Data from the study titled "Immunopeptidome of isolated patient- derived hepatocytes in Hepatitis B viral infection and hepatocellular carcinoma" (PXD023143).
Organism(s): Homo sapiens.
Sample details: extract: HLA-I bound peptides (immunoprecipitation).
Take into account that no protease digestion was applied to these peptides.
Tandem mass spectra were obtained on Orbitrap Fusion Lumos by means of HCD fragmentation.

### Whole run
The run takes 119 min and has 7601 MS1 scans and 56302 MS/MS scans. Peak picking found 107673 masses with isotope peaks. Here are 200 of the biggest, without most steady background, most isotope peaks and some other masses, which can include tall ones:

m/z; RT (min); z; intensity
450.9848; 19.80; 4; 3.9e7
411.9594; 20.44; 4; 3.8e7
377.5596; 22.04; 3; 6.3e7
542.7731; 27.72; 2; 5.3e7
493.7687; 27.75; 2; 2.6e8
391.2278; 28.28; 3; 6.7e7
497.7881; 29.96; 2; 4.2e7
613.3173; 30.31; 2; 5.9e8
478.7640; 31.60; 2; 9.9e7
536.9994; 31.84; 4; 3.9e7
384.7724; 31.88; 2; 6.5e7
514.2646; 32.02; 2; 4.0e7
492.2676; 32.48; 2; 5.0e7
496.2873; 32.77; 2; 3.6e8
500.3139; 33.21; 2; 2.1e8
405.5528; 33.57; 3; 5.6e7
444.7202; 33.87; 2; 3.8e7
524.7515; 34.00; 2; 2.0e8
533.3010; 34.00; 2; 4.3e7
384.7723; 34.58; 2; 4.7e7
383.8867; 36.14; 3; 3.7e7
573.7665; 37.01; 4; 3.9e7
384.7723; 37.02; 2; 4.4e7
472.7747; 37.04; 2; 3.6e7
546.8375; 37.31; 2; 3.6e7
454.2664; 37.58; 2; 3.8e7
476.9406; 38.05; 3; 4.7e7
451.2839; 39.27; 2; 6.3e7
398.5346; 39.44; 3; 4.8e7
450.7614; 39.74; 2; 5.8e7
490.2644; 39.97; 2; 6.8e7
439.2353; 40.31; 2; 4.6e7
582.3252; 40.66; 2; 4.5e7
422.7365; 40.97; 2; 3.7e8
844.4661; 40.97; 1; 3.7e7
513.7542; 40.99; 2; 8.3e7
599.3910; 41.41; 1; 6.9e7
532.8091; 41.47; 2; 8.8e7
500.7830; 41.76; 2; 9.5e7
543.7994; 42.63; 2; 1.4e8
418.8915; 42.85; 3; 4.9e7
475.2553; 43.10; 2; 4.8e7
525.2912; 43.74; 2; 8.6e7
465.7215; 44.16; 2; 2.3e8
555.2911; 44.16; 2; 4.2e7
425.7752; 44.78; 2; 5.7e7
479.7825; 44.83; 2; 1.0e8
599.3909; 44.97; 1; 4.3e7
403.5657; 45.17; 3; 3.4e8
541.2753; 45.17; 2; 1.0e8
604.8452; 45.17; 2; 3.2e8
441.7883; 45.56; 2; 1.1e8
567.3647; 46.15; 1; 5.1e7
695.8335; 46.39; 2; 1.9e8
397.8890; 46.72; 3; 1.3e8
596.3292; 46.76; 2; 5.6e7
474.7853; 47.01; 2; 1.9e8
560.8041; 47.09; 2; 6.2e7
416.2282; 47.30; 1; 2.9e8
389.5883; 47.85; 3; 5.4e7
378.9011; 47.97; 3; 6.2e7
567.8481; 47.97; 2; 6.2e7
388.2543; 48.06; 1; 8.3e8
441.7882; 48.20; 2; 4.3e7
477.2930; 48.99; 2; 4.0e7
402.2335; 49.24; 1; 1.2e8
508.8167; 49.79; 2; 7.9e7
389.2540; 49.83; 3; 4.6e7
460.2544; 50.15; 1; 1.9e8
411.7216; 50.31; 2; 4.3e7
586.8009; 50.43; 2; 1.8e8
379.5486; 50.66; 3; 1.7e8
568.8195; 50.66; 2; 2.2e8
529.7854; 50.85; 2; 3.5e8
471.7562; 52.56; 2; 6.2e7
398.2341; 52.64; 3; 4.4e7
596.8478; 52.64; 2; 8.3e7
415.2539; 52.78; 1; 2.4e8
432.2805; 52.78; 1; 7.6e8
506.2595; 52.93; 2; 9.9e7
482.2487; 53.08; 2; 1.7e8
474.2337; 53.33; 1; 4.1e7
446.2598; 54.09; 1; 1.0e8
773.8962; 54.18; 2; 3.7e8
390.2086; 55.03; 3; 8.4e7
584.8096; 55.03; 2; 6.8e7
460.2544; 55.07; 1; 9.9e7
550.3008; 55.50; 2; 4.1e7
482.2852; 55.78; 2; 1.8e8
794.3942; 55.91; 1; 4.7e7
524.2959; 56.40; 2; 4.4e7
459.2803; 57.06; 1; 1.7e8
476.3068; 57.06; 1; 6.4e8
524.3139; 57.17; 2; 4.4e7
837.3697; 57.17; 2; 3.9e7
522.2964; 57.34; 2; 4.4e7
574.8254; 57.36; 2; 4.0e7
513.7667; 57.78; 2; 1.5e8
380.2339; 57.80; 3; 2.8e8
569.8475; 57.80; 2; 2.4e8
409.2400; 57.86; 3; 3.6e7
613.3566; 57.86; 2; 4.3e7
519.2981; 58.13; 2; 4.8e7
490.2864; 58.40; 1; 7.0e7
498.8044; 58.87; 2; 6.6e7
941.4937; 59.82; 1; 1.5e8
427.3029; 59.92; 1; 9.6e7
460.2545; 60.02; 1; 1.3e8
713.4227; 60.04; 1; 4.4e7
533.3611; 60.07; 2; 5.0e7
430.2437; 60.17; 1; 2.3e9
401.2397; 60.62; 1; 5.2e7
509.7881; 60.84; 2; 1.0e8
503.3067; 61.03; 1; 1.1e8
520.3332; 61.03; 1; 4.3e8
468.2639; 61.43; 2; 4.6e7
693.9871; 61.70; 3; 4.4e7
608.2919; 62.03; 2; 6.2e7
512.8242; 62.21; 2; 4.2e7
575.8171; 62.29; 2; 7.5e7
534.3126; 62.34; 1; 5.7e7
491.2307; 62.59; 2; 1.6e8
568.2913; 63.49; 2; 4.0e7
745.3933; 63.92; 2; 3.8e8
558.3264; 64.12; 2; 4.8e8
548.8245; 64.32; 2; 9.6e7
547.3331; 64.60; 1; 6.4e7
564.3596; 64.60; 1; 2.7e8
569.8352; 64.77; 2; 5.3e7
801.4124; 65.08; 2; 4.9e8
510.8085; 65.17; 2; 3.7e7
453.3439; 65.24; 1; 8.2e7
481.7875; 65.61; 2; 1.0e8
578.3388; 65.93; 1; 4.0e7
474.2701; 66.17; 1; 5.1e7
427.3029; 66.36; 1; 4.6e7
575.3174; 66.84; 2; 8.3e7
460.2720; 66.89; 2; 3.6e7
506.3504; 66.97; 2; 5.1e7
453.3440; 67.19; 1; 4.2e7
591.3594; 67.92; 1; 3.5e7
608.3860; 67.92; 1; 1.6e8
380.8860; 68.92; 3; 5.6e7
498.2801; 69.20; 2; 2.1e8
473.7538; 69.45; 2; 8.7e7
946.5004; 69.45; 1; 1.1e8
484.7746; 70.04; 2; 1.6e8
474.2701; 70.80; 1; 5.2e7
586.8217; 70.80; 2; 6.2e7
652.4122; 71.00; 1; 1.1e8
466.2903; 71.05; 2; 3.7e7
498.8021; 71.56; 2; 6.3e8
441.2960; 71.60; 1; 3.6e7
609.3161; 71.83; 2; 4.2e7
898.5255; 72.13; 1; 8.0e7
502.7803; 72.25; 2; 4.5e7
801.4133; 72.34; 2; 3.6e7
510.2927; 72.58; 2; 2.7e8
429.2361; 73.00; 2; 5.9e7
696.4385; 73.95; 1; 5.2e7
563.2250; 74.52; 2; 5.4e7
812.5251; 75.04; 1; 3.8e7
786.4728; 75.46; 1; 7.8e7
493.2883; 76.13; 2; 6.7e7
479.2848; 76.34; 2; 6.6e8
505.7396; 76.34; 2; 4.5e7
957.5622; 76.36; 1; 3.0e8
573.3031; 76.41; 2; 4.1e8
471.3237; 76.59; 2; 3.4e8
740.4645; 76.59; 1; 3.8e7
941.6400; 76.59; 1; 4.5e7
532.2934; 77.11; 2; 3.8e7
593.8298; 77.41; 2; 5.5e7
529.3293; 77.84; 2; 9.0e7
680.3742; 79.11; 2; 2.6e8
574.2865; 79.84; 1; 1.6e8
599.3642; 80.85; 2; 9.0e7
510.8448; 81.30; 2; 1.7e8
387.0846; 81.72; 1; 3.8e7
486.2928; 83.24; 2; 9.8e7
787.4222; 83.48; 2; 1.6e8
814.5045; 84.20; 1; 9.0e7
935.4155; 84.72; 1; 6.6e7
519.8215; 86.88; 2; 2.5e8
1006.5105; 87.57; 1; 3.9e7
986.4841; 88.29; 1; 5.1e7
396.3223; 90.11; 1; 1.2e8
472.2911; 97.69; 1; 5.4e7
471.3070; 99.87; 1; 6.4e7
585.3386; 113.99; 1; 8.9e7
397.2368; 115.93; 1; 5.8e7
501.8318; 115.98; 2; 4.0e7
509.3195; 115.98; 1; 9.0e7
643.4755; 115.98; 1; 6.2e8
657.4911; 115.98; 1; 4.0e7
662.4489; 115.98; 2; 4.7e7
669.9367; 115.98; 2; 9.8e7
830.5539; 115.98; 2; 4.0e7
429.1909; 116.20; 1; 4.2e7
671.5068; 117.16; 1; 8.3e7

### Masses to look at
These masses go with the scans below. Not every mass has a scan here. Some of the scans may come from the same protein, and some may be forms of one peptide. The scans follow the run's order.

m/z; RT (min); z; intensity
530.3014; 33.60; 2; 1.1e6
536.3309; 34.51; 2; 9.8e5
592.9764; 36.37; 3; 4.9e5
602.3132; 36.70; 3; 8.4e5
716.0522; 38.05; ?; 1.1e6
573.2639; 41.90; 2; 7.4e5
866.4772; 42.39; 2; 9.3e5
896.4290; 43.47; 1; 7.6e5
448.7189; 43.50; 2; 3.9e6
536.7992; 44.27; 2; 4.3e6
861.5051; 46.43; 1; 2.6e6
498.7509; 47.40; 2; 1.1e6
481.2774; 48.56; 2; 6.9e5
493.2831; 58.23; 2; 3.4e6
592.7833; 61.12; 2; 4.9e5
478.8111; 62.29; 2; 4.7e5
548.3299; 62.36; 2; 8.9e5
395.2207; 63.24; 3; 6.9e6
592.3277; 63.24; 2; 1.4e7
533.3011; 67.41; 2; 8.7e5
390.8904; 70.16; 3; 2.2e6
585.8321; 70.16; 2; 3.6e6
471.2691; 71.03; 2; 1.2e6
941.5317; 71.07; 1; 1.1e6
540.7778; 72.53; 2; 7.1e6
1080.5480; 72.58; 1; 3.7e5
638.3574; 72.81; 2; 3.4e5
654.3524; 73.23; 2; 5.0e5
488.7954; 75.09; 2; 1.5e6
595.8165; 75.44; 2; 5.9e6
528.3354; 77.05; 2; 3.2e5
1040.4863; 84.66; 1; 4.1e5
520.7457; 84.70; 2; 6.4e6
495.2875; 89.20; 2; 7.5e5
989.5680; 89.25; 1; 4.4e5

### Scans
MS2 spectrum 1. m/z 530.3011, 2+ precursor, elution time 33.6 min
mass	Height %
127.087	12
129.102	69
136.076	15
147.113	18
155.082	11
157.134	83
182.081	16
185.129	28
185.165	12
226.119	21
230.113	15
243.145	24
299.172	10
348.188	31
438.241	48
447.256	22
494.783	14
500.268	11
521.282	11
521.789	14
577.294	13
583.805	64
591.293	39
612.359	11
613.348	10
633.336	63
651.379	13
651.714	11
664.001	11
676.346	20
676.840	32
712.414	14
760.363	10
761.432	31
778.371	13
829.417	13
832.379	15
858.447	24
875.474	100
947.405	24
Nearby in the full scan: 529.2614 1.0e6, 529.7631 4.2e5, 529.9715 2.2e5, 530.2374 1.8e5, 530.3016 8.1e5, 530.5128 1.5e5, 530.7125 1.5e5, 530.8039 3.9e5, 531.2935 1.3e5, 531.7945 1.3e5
Fragment ions: 129.102 y1-H2O+, 147.113 y1+, 157.134 a2+, 185.129 b2+, 243.145 y2-H2O+, 299.172 b3+, 348.188 y3+, 438.241 y7++, 447.256 y4+, 494.783 y8++, 521.789 precursor-NH3++, 613.348 b5+, 633.336 y5+, 712.414 b6+, 761.432 y6+, 858.447 y7-NH3+, 875.474 y7+
Best match: AINKWVSNK
Conf.: almost certain, 99%
Other possibilities: none found
Source protein: Antithrombin-III (SERPINC1, P01008)

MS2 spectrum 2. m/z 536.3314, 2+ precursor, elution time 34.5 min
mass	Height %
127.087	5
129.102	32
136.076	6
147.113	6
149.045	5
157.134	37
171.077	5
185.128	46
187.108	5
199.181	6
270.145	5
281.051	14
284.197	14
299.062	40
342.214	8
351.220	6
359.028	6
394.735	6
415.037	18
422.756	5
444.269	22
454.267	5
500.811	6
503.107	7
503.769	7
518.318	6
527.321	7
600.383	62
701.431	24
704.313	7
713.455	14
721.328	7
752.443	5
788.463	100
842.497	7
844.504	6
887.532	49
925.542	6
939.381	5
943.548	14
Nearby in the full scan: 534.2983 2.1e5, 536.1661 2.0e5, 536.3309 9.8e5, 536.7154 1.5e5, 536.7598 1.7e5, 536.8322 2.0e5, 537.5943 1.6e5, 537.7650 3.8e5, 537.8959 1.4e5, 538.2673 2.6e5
Fragment ions: 129.102 y1-H2O+, 147.113 y1+, 157.134 a2+, 185.128 b2+, 187.108 VS internal, 284.197 b3+, 342.214 y6-H2O++, 351.220 y6++, 394.735 y7++, 444.269 y8++, 454.267 b5-H2O+, 500.811 y9++, 527.321 precursor-H2O++, 600.383 y5+, 701.431 y6+, 788.463 y7+, 887.532 y8+, 925.542 b9+
Best match: ALVSTPVRTK
Conf.: almost certain, 99%
Other possibilities: none found
Source protein: Nuclear receptor corepressor 1 (NCOR1, O75376)

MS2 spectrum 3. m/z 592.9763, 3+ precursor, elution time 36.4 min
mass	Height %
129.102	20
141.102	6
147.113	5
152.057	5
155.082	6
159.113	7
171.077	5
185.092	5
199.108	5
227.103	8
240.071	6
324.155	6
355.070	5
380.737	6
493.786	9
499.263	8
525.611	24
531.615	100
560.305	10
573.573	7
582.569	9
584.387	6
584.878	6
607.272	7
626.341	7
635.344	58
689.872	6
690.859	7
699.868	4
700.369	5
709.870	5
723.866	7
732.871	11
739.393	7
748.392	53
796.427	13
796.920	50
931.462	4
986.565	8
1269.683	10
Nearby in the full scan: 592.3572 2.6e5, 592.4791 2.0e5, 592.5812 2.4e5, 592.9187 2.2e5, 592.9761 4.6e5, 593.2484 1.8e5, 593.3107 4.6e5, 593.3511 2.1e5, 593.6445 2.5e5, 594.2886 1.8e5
Fragment ions: 129.102 y1-H2O+, 147.113 y1+, 155.082 PG internal, 185.092 b2+, 199.108 PE-CO internal, 227.103 PE internal, 324.155 PPE internal, 380.737 y6++, 493.786 y8++, 499.263 y13+++, 531.615 y14+++, 607.272 PPEPGE internal, 626.341 y11-H2O++, 635.344 y11++, 690.859 y12-H2O++, 699.868 y12++, 700.369 y12++ M+1, 739.393 y13-H2O++, 748.392 y13++, 796.920 y14++, 986.565 y8+, 1269.683 y11+
Best match: (+42.01)-AAPPEPGEPEERKSLK
Conf.: highly likely, 90%
Other possibilities: none found
Source protein: Cytochrome c oxidase assembly protein COX20, mitochondrial (COX20, Q5RI15)

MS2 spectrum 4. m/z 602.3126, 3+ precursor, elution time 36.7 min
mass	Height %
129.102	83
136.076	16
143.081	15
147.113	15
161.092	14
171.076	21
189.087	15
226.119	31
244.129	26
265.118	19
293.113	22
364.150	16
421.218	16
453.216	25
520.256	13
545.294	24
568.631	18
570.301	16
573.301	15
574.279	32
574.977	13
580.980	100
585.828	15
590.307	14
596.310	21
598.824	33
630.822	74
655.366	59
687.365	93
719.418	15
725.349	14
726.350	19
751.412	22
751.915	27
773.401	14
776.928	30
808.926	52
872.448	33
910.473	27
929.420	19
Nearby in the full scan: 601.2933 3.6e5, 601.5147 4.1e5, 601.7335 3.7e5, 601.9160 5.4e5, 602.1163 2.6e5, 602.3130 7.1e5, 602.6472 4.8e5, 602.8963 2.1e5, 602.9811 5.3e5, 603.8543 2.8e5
Fragment ions: 161.092 a2+, 171.076 b2-H2O+, 189.087 b2+, 421.218 y7-CH4SO++, 453.216 y7++, 520.256 y4+, 545.294 b5+, 573.301 y14+++, 574.279 y9++, 580.980 precursor-CH4SO+++, 585.828 b10++, 596.310 precursor-H2O+++, 598.824 y10-CH4SO++, 630.822 y10++, 655.366 y11-CH4SO++, 687.365 y11++, 719.418 y12-CH4SO++, 751.412 y12++, 751.915 y12++ M+1, 776.928 y13-CH4SO++, 808.926 y13++
Best match: STDKLIIENRDM(+15.99)PRT
Conf.: almost certain, 99%
Other possibilities: none found
Source protein: LYR motif-containing protein 4 (LYRM4, Q9HD34)

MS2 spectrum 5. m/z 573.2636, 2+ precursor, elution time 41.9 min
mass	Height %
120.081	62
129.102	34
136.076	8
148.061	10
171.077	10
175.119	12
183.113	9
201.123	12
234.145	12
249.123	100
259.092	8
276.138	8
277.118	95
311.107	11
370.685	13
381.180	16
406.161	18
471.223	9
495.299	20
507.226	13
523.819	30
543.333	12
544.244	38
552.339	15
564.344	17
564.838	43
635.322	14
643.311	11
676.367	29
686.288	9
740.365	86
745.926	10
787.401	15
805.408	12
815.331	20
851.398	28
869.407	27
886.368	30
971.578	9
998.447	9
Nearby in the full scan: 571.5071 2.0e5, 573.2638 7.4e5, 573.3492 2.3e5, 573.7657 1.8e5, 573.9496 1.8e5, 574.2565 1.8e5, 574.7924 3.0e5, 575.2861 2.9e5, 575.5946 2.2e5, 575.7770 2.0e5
Fragment ions: 120.081 F immonium, 136.076 Y immonium, 234.145 y2+, 249.123 a2+, 259.092 EE internal, 276.138 M(+15.99)K internal, 277.118 b2+, 311.107 YM(+15.99) internal, 370.685 y6++, 381.180 y3+, 406.161 b3+, 507.226 PVYM(+15.99) internal, 544.244 y4+, 635.322 PVYM(+15.99)K internal, 643.311 y5+, 676.367 y6-CH4SO+, 740.365 y6+, 805.408 y7-CH4SO+, 851.398 y7-H2O+, 869.407 y7+, 998.447 y8+
Best match: FEEPVYM(+15.99)KS
Conf.: almost certain, 99%
Other possibilities: none found
Source protein: Cytochrome c oxidase subunit 1 (MT-CO1, P00395)

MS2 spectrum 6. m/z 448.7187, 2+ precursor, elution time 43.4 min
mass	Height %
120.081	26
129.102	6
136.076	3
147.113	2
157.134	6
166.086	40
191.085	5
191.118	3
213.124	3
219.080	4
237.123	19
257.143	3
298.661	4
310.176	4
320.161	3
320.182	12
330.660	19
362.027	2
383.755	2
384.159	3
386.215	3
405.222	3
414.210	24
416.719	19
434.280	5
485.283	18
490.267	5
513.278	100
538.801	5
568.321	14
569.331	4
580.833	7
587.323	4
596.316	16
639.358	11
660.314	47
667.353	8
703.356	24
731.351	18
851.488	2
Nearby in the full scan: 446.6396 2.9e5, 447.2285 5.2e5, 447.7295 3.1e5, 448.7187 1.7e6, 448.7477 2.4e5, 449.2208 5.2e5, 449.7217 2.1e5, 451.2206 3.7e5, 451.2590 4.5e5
Fragment ions: 120.081 F immonium, 166.086 y1+, 191.085 M(+15.99)A-CO internal, 219.080 M(+15.99)A internal, 237.123 y2+, 257.143 b5++, 320.161 y3-CH4SO+, 330.660 b6++, 384.159 y3+, 386.215 a4+, 414.210 b4+, 416.719 precursor-CH4SO++, 485.283 a5+, 490.267 y5-CH4SO+, 513.278 b5+, 596.316 b6-CH4SO+, 660.314 b6+, 667.353 b7-CH4SO+, 703.356 a7+, 731.351 b7+
Best match: RDAAVM(+15.99)AF
Conf.: almost certain, 99%
Other possibilities: none found
Source protein: Importin subunit beta-1 (KPNB1, Q14974)

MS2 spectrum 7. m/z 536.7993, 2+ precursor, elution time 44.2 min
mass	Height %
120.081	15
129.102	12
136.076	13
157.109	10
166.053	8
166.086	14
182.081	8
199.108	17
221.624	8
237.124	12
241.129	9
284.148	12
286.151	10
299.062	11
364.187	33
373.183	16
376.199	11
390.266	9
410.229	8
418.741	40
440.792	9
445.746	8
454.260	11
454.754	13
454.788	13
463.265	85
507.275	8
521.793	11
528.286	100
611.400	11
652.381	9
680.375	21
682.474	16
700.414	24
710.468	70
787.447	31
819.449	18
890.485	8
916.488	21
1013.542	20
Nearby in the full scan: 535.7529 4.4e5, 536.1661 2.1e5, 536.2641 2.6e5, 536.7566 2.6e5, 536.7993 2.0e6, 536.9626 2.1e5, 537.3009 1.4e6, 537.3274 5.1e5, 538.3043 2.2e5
Fragment ions: 120.081 F immonium, 166.086 y1+, 237.124 y2+, 284.148 b5++, 286.151 b2+, 373.183 b3+, 376.199 y3-NH3+, 410.229 b7-NH3++, 418.741 b7++, 445.746 b8-NH3++, 454.260 b8++, 528.286 precursor-NH3++, 652.381 a6+, 680.375 b6+, 700.414 y6+, 787.447 y7+, 819.449 b7-NH3+, 890.485 b8-NH3+, 916.488 y8+
Best match: RESPPIRAF
Conf.: almost certain, 99%
Other possibilities: none found
Source protein: Nuclear receptor corepressor 1 (NCOR1, O75376)

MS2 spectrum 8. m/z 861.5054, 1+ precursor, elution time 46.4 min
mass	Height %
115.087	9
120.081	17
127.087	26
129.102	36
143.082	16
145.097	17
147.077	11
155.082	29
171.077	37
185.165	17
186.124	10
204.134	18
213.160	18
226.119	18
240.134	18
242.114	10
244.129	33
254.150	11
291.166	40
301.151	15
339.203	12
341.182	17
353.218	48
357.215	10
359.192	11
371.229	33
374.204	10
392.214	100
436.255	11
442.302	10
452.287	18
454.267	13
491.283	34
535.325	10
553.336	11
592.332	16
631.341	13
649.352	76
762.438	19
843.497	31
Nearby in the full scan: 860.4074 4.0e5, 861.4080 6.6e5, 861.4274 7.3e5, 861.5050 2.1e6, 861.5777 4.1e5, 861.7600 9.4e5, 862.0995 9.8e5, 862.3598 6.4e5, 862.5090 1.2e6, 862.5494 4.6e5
Fragment ions: 129.102 y1-H2O+, 185.165 a2+, 186.124 y2-H2O+, 204.134 y2+, 213.160 b2+, 291.166 y3+, 353.218 b4-H2O+, 359.192 GTVT internal, 371.229 b4+, 374.204 y4-H2O+, 392.214 y4+, 452.287 b5-H2O+, 491.283 y5+, 553.336 b6-H2O+, 592.332 y6+, 631.341 y7-H2O+, 649.352 y7+, 762.438 y8+, 843.497 precursor-H2O+
Best match: VIGTVTSGK
Conf.: almost certain, 99%
Other possibilities: none found
Source protein: Antithrombin-III (SERPINC1, P01008)

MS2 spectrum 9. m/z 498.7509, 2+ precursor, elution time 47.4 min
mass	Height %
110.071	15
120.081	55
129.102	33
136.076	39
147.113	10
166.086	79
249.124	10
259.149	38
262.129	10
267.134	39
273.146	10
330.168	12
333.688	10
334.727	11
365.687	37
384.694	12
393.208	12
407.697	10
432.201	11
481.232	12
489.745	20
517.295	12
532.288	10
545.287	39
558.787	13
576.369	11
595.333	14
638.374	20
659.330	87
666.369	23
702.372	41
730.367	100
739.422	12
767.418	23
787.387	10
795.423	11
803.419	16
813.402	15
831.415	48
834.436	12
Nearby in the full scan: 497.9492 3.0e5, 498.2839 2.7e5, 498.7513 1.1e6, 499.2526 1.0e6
Fragment ions: 120.081 F immonium, 166.086 y1+, 249.124 y2-H2O+, 267.134 y2+, 273.146 b5++, 330.168 b6++, 365.687 b7++, 407.697 b8-NH3++, 432.201 b4+, 489.745 precursor-H2O++, 517.295 a5+, 545.287 b5+, 595.333 b6-CH4SO+, 659.330 b6+, 666.369 b7-CH4SO+, 702.372 a7+, 730.367 b7+, 767.418 b8-CH4SO+, 803.419 a8+, 813.402 b8-H2O+, 831.415 b8+
Best match: RAM(+15.99)GINATF
Conf.: almost certain, 99%
Other possibilities: none found
Source protein: Organic anion transporter 7 (SLC22A9, Q8IVM8)

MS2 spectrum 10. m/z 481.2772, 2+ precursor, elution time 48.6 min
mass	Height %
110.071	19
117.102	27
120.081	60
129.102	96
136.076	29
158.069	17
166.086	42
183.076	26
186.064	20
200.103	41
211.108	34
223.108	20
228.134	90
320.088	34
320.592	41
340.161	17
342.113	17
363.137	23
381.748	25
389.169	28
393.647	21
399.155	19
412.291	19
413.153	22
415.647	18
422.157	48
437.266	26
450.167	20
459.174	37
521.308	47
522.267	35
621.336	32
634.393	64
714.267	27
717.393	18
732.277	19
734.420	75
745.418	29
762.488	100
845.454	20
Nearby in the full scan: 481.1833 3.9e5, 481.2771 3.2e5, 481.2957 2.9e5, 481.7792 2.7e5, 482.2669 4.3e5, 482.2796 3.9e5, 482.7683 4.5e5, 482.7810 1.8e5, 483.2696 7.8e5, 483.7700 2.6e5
Fragment ions: 120.081 F immonium, 166.086 y1+, 211.108 b2-NH3+, 228.134 b2+, 522.267 y4+, 621.336 y5+, 717.393 y6-NH3+, 734.420 y6+, 845.454 y7-NH3+
Best match: VQIVNNKF
Conf.: almost certain, 99%
Other possibilities: none found
Source protein: Prostate tumor-overexpressed gene 1 protein (PTOV1, Q86YD1)

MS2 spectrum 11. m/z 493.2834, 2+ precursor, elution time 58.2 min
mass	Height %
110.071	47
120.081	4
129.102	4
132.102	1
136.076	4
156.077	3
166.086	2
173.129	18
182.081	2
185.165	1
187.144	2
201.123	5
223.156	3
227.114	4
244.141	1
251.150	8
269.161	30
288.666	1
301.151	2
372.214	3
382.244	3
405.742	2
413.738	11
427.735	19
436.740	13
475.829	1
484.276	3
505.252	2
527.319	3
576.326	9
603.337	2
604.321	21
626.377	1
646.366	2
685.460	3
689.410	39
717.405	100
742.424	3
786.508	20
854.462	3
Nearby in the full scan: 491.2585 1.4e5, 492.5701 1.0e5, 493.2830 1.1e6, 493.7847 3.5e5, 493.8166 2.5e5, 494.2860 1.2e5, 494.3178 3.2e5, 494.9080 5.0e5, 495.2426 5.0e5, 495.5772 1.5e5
Fragment ions: 110.071 H immonium, 120.081 F immonium, 132.102 y1+, 227.114 b2-NH3+, 244.141 b2+, 251.150 y2-H2O+, 269.161 y2+, 382.244 y3+, 427.735 b8++, 484.276 precursor-H2O++, 505.252 b5+, 576.326 a6+, 604.321 b6+, 689.410 a7+, 717.405 b7+, 742.424 y7+, 854.462 b8+
Best match: SRFGGVLHL
Conf.: almost certain, 99%
Other possibilities: none found
Source protein: Phosphatidylinositol-glycan-specific phospholipase D (GPLD1, P80108)

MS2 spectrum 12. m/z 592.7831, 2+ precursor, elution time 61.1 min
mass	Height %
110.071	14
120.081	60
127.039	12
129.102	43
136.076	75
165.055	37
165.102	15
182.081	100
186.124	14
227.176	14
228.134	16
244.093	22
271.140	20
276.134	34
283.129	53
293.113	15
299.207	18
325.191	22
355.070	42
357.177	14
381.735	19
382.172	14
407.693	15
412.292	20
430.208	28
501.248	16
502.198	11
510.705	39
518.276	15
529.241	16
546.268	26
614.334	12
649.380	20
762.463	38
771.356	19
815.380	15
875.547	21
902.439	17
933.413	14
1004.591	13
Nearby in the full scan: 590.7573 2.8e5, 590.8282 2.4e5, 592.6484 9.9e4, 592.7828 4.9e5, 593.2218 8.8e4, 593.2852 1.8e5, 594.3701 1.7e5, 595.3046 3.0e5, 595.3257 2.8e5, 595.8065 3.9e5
Fragment ions: 120.081 F immonium, 136.076 Y immonium, 182.081 y1+, 271.140 NGV internal, 276.134 b2+, 283.129 y2+, 357.177 LNE internal, 518.276 a5+, 529.241 b5-NH3+, 546.268 b5+, 902.439 b8+
Best match: FQNGVLNETY
Conf.: highly likely, 90%
Other possibilities: none found
Source protein: Aryl hydrocarbon receptor (AHR, P35869)

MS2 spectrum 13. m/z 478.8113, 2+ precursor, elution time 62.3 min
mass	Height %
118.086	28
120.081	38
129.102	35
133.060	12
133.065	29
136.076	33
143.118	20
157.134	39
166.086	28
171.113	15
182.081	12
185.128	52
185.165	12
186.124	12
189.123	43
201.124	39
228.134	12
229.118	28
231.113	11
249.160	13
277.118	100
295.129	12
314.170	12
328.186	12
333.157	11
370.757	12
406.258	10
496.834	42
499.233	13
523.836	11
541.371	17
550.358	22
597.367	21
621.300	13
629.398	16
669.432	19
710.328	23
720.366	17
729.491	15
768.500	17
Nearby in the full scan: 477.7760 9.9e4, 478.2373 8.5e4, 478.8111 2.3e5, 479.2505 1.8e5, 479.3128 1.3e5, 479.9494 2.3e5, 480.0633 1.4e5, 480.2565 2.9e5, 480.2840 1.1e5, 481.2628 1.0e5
Fragment ions: 118.086 y1+, 171.113 y2-H2O+, 189.123 y2+, 228.134 b2+, 669.432 b6+, 729.491 y7+, 768.500 b7+
Best match: VQKLSLVAV
Conf.: highly likely, 90%
Other possibilities: none found
Source protein: WD repeat-containing protein 36 (WDR36, Q8NI36)

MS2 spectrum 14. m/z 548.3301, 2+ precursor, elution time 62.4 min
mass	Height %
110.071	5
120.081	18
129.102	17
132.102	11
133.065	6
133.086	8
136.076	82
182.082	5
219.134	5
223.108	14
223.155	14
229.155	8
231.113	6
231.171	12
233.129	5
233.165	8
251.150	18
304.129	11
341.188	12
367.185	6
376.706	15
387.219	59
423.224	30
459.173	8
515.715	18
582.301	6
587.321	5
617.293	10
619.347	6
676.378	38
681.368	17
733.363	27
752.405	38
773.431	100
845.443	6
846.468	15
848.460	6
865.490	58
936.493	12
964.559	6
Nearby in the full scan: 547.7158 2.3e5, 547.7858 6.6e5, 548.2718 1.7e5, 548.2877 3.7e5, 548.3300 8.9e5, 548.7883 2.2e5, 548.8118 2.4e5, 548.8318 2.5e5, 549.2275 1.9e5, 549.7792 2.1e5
Fragment ions: 132.102 y1+, 231.171 y2+, 341.188 b6++, 376.706 b7++, 582.301 b5+, 681.368 b6+, 752.405 b7+, 848.460 b8-NH3+, 865.490 b8+, 964.559 b9+
Best match: KQNPNVALVL
Conf.: almost certain, 98%
Other possibilities: none found
Source protein: Phospholipase ABHD3 (ABHD3, Q8WU67)

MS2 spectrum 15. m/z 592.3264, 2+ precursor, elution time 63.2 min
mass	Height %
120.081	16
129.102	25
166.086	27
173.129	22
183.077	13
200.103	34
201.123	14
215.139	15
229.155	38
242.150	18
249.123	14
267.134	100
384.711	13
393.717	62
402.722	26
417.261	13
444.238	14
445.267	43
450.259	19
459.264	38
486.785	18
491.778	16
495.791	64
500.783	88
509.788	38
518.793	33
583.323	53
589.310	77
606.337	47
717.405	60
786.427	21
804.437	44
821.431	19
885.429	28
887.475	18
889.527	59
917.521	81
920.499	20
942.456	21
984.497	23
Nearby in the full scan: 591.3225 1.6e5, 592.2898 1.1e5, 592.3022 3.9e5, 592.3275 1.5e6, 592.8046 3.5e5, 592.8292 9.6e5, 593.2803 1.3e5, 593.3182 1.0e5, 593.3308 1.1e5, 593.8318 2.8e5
Fragment ions: 120.081 F immonium, 166.086 y1+, 173.129 SL-CO internal, 201.123 SL internal, 215.139 LT internal, 249.123 y2-H2O+, 267.134 y2+, 393.717 b7-H2O++, 402.722 b7++, 417.261 b3+, 450.259 b8-H2O++, 459.264 b8++, 500.783 b9-H2O++, 509.788 b9++, 583.323 precursor-H2O++, 589.310 b5+, 717.405 b6+, 786.427 b7-H2O+, 804.437 b7+, 889.527 a8+, 917.521 b8+
Best match: RLFGDKSLTF
Conf.: almost certain, 99%
Other possibilities: none found
Source protein: Antithrombin-III (SERPINC1, P01008)

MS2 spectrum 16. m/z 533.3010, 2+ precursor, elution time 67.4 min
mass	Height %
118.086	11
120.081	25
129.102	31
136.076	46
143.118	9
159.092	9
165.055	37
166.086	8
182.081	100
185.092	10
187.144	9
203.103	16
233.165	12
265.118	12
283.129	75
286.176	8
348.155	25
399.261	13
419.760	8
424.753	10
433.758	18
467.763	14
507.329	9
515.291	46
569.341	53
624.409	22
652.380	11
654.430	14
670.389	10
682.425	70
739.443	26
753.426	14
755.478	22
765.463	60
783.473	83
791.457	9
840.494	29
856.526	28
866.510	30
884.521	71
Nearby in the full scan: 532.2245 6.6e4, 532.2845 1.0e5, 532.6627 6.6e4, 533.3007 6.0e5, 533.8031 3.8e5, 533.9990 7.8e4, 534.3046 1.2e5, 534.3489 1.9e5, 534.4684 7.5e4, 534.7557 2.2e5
Fragment ions: 136.076 Y immonium, 143.118 a2+, 182.081 y1+, 185.092 TT-H2O internal, 203.103 TT internal, 265.118 y2-H2O+, 283.129 y2+, 433.758 b8-H2O++, 569.341 b5+, 654.430 a6+, 682.425 b6+, 755.478 a7+, 765.463 b7-H2O+, 783.473 b7+, 856.526 a8+, 866.510 b8-H2O+, 884.521 b8+
Best match: GLRLELTTY
Conf.: almost certain, 99%
Other possibilities: none found
Source protein: Sigma non-opioid intracellular receptor 1 (SIGMAR1, Q99720)

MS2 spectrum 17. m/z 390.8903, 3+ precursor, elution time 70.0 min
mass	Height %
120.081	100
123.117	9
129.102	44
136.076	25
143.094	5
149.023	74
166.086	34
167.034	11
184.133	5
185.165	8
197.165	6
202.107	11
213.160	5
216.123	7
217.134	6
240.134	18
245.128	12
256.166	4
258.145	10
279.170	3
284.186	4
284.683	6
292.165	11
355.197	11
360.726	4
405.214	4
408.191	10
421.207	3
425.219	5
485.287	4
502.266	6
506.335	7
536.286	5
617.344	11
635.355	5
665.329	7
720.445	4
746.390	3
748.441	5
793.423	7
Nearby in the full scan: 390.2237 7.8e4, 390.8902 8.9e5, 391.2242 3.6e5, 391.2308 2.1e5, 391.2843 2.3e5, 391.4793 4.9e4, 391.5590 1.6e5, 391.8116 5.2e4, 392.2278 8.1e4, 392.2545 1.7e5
Fragment ions: 120.081 F immonium, 136.076 Y immonium, 166.086 y1+, 185.165 VL-CO internal, 213.160 VL internal, 217.134 PF-CO internal, 240.134 b2-H2O+, 245.128 PF internal, 258.145 b2+, 279.170 y2+, 292.165 YK internal, 355.197 b3+, 408.191 PFY internal, 502.266 b4+, 506.335 y4+, 536.286 PFYK internal, 635.355 PFYKV internal, 665.329 b5+, 748.441 PFYKVL internal, 793.423 b6+
Best match: KEPFYKVLF
Conf.: almost certain, 99%
Other possibilities: none found
Source protein: WD repeat-containing protein 72 (WDR72, Q3MJ13)

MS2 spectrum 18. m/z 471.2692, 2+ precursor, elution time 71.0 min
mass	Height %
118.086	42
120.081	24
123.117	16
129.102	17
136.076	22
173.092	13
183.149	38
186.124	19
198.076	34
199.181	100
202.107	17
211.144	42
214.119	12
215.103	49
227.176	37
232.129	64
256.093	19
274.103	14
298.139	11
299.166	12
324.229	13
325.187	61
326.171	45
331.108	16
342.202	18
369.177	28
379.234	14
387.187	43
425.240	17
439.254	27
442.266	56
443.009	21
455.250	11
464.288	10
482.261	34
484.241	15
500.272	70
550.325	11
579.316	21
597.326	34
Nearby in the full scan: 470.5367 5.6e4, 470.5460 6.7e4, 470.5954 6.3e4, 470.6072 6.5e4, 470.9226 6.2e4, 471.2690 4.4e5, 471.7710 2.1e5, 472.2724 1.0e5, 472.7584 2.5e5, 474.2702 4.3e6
Fragment ions: 118.086 y1+, 183.149 PL-CO internal, 199.181 a2+, 211.144 PL internal, 214.119 y2-H2O+, 215.103 y2-NH3+, 227.176 b2+, 232.129 y2+, 256.093 DSA-H2O internal, 274.103 DSA internal, 325.187 PLN internal, 342.202 b3+, 387.187 LDSA internal, 425.240 y4-NH3+, 442.266 y4+, 482.261 b5-H2O+, 500.272 b5+, 579.316 b6-H2O+, 597.326 b6+
Best match: LLDSAPLNV
Conf.: almost certain, 99%
Other possibilities: none found
Source protein: WD repeat-containing protein 36 (WDR36, Q8NI36)

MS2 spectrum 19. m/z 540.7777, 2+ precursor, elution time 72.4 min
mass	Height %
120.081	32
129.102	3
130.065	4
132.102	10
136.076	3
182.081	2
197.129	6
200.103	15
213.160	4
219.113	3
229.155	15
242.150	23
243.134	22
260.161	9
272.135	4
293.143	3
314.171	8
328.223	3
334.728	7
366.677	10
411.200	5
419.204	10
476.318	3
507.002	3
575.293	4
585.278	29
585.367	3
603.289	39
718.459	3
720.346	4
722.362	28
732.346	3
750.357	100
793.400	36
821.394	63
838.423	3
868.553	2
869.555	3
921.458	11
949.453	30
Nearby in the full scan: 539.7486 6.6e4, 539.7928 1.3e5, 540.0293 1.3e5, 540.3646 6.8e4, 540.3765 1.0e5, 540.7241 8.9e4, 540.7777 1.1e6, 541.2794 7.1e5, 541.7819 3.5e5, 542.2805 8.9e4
Fragment ions: 120.081 F immonium, 132.102 y1+, 200.103 AQ internal, 219.113 FA internal, 242.150 y2-H2O+, 243.134 y2-NH3+, 260.161 y2+, 272.135 b2+, 293.143 b5-H2O++, 314.171 y3-NH3+, 366.677 b6-H2O++, 411.200 b7++, 419.204 b3+, 575.293 a5+, 585.278 b5-H2O+, 603.289 b5+, 722.362 a6+, 732.346 b6-H2O+, 750.357 b6+, 793.400 a7+, 821.394 b7+, 921.458 a8+, 949.453 b8+
Best match: RDFPSFAQL
Conf.: almost certain, 99%
Other possibilities: none found
Source protein: Diphosphomevalonate decarboxylase (MVD, P53602)

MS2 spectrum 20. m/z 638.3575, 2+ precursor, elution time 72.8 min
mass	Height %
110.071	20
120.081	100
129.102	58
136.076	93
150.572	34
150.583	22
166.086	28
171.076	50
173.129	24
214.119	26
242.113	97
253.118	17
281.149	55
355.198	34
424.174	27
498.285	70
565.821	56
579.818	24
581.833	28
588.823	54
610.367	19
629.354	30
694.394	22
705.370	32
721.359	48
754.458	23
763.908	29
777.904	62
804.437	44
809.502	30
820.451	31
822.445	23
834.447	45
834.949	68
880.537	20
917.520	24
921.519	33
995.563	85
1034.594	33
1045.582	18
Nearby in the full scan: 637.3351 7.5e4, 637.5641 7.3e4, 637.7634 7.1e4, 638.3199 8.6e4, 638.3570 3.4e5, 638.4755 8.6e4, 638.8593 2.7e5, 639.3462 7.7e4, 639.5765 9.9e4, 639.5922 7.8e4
Fragment ions: 136.076 Y immonium, 171.076 b2+, 214.119 a3+, 242.113 b3+, 281.149 y2+, 355.198 b4+, 498.285 b10++, 579.818 b11++, 581.833 y11++, 610.367 b6+, 629.354 precursor-H2O++, 804.437 y7-H2O+, 809.502 b8+, 822.445 y7+, 880.537 b9+, 921.519 y8+, 995.563 b10+, 1034.594 y9+
Best match: (+42.01)-AGALVRKAADYV
Conf.: almost certain, 99%
Other possibilities: none found
Source protein: Mitochondrial pyruvate carrier 1 (MPC1, Q9Y5U8)

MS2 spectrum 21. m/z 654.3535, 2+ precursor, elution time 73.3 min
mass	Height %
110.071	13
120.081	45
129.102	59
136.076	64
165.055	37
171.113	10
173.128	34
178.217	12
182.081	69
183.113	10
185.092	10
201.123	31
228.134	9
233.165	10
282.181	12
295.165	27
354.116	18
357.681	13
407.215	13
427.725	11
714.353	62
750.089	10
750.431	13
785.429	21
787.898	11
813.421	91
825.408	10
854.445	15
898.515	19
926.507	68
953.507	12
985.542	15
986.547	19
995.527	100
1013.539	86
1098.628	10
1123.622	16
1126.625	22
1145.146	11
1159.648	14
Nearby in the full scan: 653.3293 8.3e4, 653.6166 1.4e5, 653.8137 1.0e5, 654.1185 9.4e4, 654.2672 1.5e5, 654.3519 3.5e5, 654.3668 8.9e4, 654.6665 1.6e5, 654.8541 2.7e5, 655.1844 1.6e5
Fragment ions: 136.076 Y immonium, 173.128 LS-CO internal, 182.081 y1+, 183.113 LS-H2O internal, 185.092 b2+, 201.123 LS internal, 228.134 QV internal, 295.165 y2+, 357.681 b7++, 407.215 b8++, 714.353 b7+, 785.429 a8+, 813.421 b8+, 898.515 a9+, 926.507 b9+, 985.542 a10+, 995.527 b10-H2O+, 1013.539 b10+, 1098.628 a11+, 1126.625 b11+
Best match: (+42.01)-AASSRAQVLSLY
Conf.: highly likely, 95%
Other possibilities: none found
Source protein: LYR motif-containing protein 4 (LYRM4, Q9HD34)

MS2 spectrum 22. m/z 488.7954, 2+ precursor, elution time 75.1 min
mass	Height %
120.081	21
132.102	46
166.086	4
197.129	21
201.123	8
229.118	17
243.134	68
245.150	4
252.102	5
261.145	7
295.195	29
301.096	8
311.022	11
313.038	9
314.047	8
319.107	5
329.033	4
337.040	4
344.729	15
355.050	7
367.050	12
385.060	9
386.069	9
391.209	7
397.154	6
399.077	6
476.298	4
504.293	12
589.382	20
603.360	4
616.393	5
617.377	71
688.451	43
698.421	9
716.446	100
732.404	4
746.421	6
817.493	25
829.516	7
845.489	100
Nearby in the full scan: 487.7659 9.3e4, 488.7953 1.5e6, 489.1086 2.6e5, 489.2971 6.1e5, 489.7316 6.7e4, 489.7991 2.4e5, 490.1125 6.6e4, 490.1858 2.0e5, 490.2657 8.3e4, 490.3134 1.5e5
Fragment ions: 120.081 F immonium, 132.102 y1+, 201.123 VE-CO internal, 229.118 VE internal, 243.134 y2-H2O+, 261.145 y2+, 391.209 b3+, 476.298 a4+, 504.293 b4+, 589.382 a5+, 617.377 b5+, 688.451 a6+, 716.446 b6+, 817.493 a7+, 829.516 y7+, 845.489 b7+
Best match: FSRLIVEL
Conf.: highly likely, 95%
Other possibilities: none found
Source protein: Sigma non-opioid intracellular receptor 1 (SIGMAR1, Q99720)

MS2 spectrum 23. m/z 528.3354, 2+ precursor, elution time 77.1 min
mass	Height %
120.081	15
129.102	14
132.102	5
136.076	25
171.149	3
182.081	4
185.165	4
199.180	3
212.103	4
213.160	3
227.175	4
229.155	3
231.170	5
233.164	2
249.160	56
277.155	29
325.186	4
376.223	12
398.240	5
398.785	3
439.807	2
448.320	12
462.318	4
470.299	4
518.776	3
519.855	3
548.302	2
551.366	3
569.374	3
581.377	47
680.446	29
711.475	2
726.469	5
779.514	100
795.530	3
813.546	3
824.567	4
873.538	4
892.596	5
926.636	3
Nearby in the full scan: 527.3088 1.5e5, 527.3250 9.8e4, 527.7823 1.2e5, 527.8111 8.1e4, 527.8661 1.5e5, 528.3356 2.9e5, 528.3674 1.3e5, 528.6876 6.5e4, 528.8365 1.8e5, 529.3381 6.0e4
Fragment ions: 132.102 y1+, 136.076 Y immonium, 185.165 IV-CO internal, 213.160 IV internal, 229.155 y2+, 249.160 a2+, 277.155 b2+, 376.223 b3+, 581.377 y5+, 680.446 y6+, 779.514 y7+, 892.596 y8+
Best match: YIVVPRVPL
Conf.: almost certain, 99%
Other possibilities: none found
Source protein: FYVE, RhoGEF and PH domain-containing protein 5 (FGD5, Q6ZNL6)

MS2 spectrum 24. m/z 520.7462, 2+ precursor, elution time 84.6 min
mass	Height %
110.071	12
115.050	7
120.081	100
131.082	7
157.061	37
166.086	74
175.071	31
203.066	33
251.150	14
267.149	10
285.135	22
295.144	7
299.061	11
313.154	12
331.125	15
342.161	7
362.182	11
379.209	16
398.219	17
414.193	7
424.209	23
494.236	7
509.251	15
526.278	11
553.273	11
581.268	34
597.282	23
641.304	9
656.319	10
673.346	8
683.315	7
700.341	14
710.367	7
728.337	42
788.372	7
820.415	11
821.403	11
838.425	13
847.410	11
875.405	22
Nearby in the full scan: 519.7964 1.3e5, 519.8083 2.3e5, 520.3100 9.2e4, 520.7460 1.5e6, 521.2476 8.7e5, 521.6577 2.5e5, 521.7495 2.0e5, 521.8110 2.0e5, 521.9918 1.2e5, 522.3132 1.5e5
Fragment ions: 110.071 H immonium, 120.081 F immonium, 166.086 y1+, 175.071 a2+, 203.066 b2+, 251.150 IH internal, 285.135 HF internal, 295.144 y2-H2O+, 313.154 y2+, 331.125 b3+, 379.209 QIH internal, 398.219 IHF internal, 494.236 DQIH internal, 526.278 QIHF internal, 553.273 a5+, 581.268 b5+, 597.282 y4+, 700.341 a6+, 710.367 y5+, 728.337 b6+, 821.403 y6-NH3+, 838.425 y6+, 847.410 a7+, 875.405 b7+
Best match: SDQIHFFF
Conf.: almost certain, 99%
Other possibilities: none found
Source protein: Antithrombin-III (SERPINC1, P01008)

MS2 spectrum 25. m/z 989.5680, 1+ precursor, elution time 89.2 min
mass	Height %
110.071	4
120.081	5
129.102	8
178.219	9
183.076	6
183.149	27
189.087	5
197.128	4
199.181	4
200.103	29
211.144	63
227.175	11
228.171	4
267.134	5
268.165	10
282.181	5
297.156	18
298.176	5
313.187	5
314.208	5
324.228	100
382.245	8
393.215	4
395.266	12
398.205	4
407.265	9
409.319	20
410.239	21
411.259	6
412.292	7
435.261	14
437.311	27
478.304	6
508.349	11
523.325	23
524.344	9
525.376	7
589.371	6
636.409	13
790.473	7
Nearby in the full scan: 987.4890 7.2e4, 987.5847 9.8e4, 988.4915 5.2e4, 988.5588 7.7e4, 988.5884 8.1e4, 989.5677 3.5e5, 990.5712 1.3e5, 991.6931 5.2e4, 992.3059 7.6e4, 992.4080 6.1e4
Fragment ions: 120.081 F immonium, 200.103 b2+, 267.134 y2+, 297.156 b3+, 314.208 LLS internal, 324.228 PLL internal, 382.245 a4+, 393.215 b4-NH3+, 410.239 b4+, 437.311 PLLL internal, 523.325 b5+, 524.344 PLLLS internal, 636.409 b6+, 790.473 y7+
Best match: AQPLLLSTF
Conf.: almost certain, 99%
Other possibilities: none found
Source protein: Phosphatidylinositol-glycan-specific phospholipase D (GPLD1, P80108)

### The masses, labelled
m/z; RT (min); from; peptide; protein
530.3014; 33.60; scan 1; AINKWVSNK; SERPINC1
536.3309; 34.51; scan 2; ALVSTPVRTK; NCOR1
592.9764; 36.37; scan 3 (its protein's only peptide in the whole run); (+42.01)-AAPPEPGEPEERKSLK; COX20 (rests on one peptide)
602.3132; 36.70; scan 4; STDKLIIENRDM(+15.99)PRT; LYRM4
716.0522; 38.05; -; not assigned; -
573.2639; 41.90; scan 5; FEEPVYM(+15.99)KS; MT-CO1
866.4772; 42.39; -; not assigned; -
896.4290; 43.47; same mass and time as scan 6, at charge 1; RDAAVM(+15.99)AF; KPNB1
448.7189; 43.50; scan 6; RDAAVM(+15.99)AF; KPNB1
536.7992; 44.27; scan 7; RESPPIRAF; NCOR1
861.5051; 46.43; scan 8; VIGTVTSGK; SERPINC1
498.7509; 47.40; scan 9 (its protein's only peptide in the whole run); RAM(+15.99)GINATF; SLC22A9 (rests on one peptide)
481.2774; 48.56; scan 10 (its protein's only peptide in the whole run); VQIVNNKF; PTOV1 (rests on one peptide)
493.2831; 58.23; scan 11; SRFGGVLHL; GPLD1
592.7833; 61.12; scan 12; FQNGVLNETY; AHR
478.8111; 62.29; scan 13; VQKLSLVAV; WDR36
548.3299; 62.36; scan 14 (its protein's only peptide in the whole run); KQNPNVALVL; ABHD3 (rests on one peptide)
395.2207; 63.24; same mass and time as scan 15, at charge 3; RLFGDKSLTF; SERPINC1
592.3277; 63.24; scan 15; RLFGDKSLTF; SERPINC1
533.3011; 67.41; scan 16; GLRLELTTY; SIGMAR1
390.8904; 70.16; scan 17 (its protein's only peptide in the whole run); KEPFYKVLF; WDR72 (rests on one peptide)
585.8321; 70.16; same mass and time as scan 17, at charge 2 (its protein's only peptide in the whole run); KEPFYKVLF; WDR72 (rests on one peptide)
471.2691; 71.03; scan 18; LLDSAPLNV; WDR36
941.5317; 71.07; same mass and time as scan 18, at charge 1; LLDSAPLNV; WDR36
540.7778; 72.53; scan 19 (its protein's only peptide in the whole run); RDFPSFAQL; MVD (rests on one peptide)
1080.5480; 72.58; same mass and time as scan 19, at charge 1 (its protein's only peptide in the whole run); RDFPSFAQL; MVD (rests on one peptide)
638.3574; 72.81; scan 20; (+42.01)-AGALVRKAADYV; MPC1
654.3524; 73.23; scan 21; (+42.01)-AASSRAQVLSLY; LYRM4
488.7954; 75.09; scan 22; FSRLIVEL; SIGMAR1
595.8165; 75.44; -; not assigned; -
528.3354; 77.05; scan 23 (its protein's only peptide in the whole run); YIVVPRVPL; FGD5 (rests on one peptide)
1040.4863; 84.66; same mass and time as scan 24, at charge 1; SDQIHFFF; SERPINC1
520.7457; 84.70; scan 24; SDQIHFFF; SERPINC1
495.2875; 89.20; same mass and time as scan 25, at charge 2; AQPLLLSTF; GPLD1
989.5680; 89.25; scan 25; AQPLLLSTF; GPLD1

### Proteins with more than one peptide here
- Scans 1, 8, 15 and 24: 4 peptides of Antithrombin-III (SERPINC1, P01008). These scans cover residues 5-13, 148-155, 177-186 and 217-225 of its 464 residues.
- Scans 2 and 7: 2 peptides of Nuclear receptor corepressor 1 (NCOR1, O75376). These scans cover residues 1320-1328 and 2087-2096 of its 2440 residues.
- Scans 4 and 21: 2 peptides of LYR motif-containing protein 4 (LYRM4, Q9HD34). These scans cover residues 2-13 and 77-91 of its 91 residues.
- Scans 11 and 25: 2 peptides of Phosphatidylinositol-glycan-specific phospholipase D (GPLD1, P80108). These scans cover residues 701-709 and 716-724 of its 840 residues.
- Scans 13 and 18: 2 peptides of WD repeat-containing protein 36 (WDR36, Q8NI36). These scans cover residues 55-63 and 605-613 of its 895 residues.
- Scans 16 and 22: 2 peptides of Sigma non-opioid intracellular receptor 1 (SIGMAR1, Q99720). These scans cover residues 58-65 and 209-217 of its 223 residues.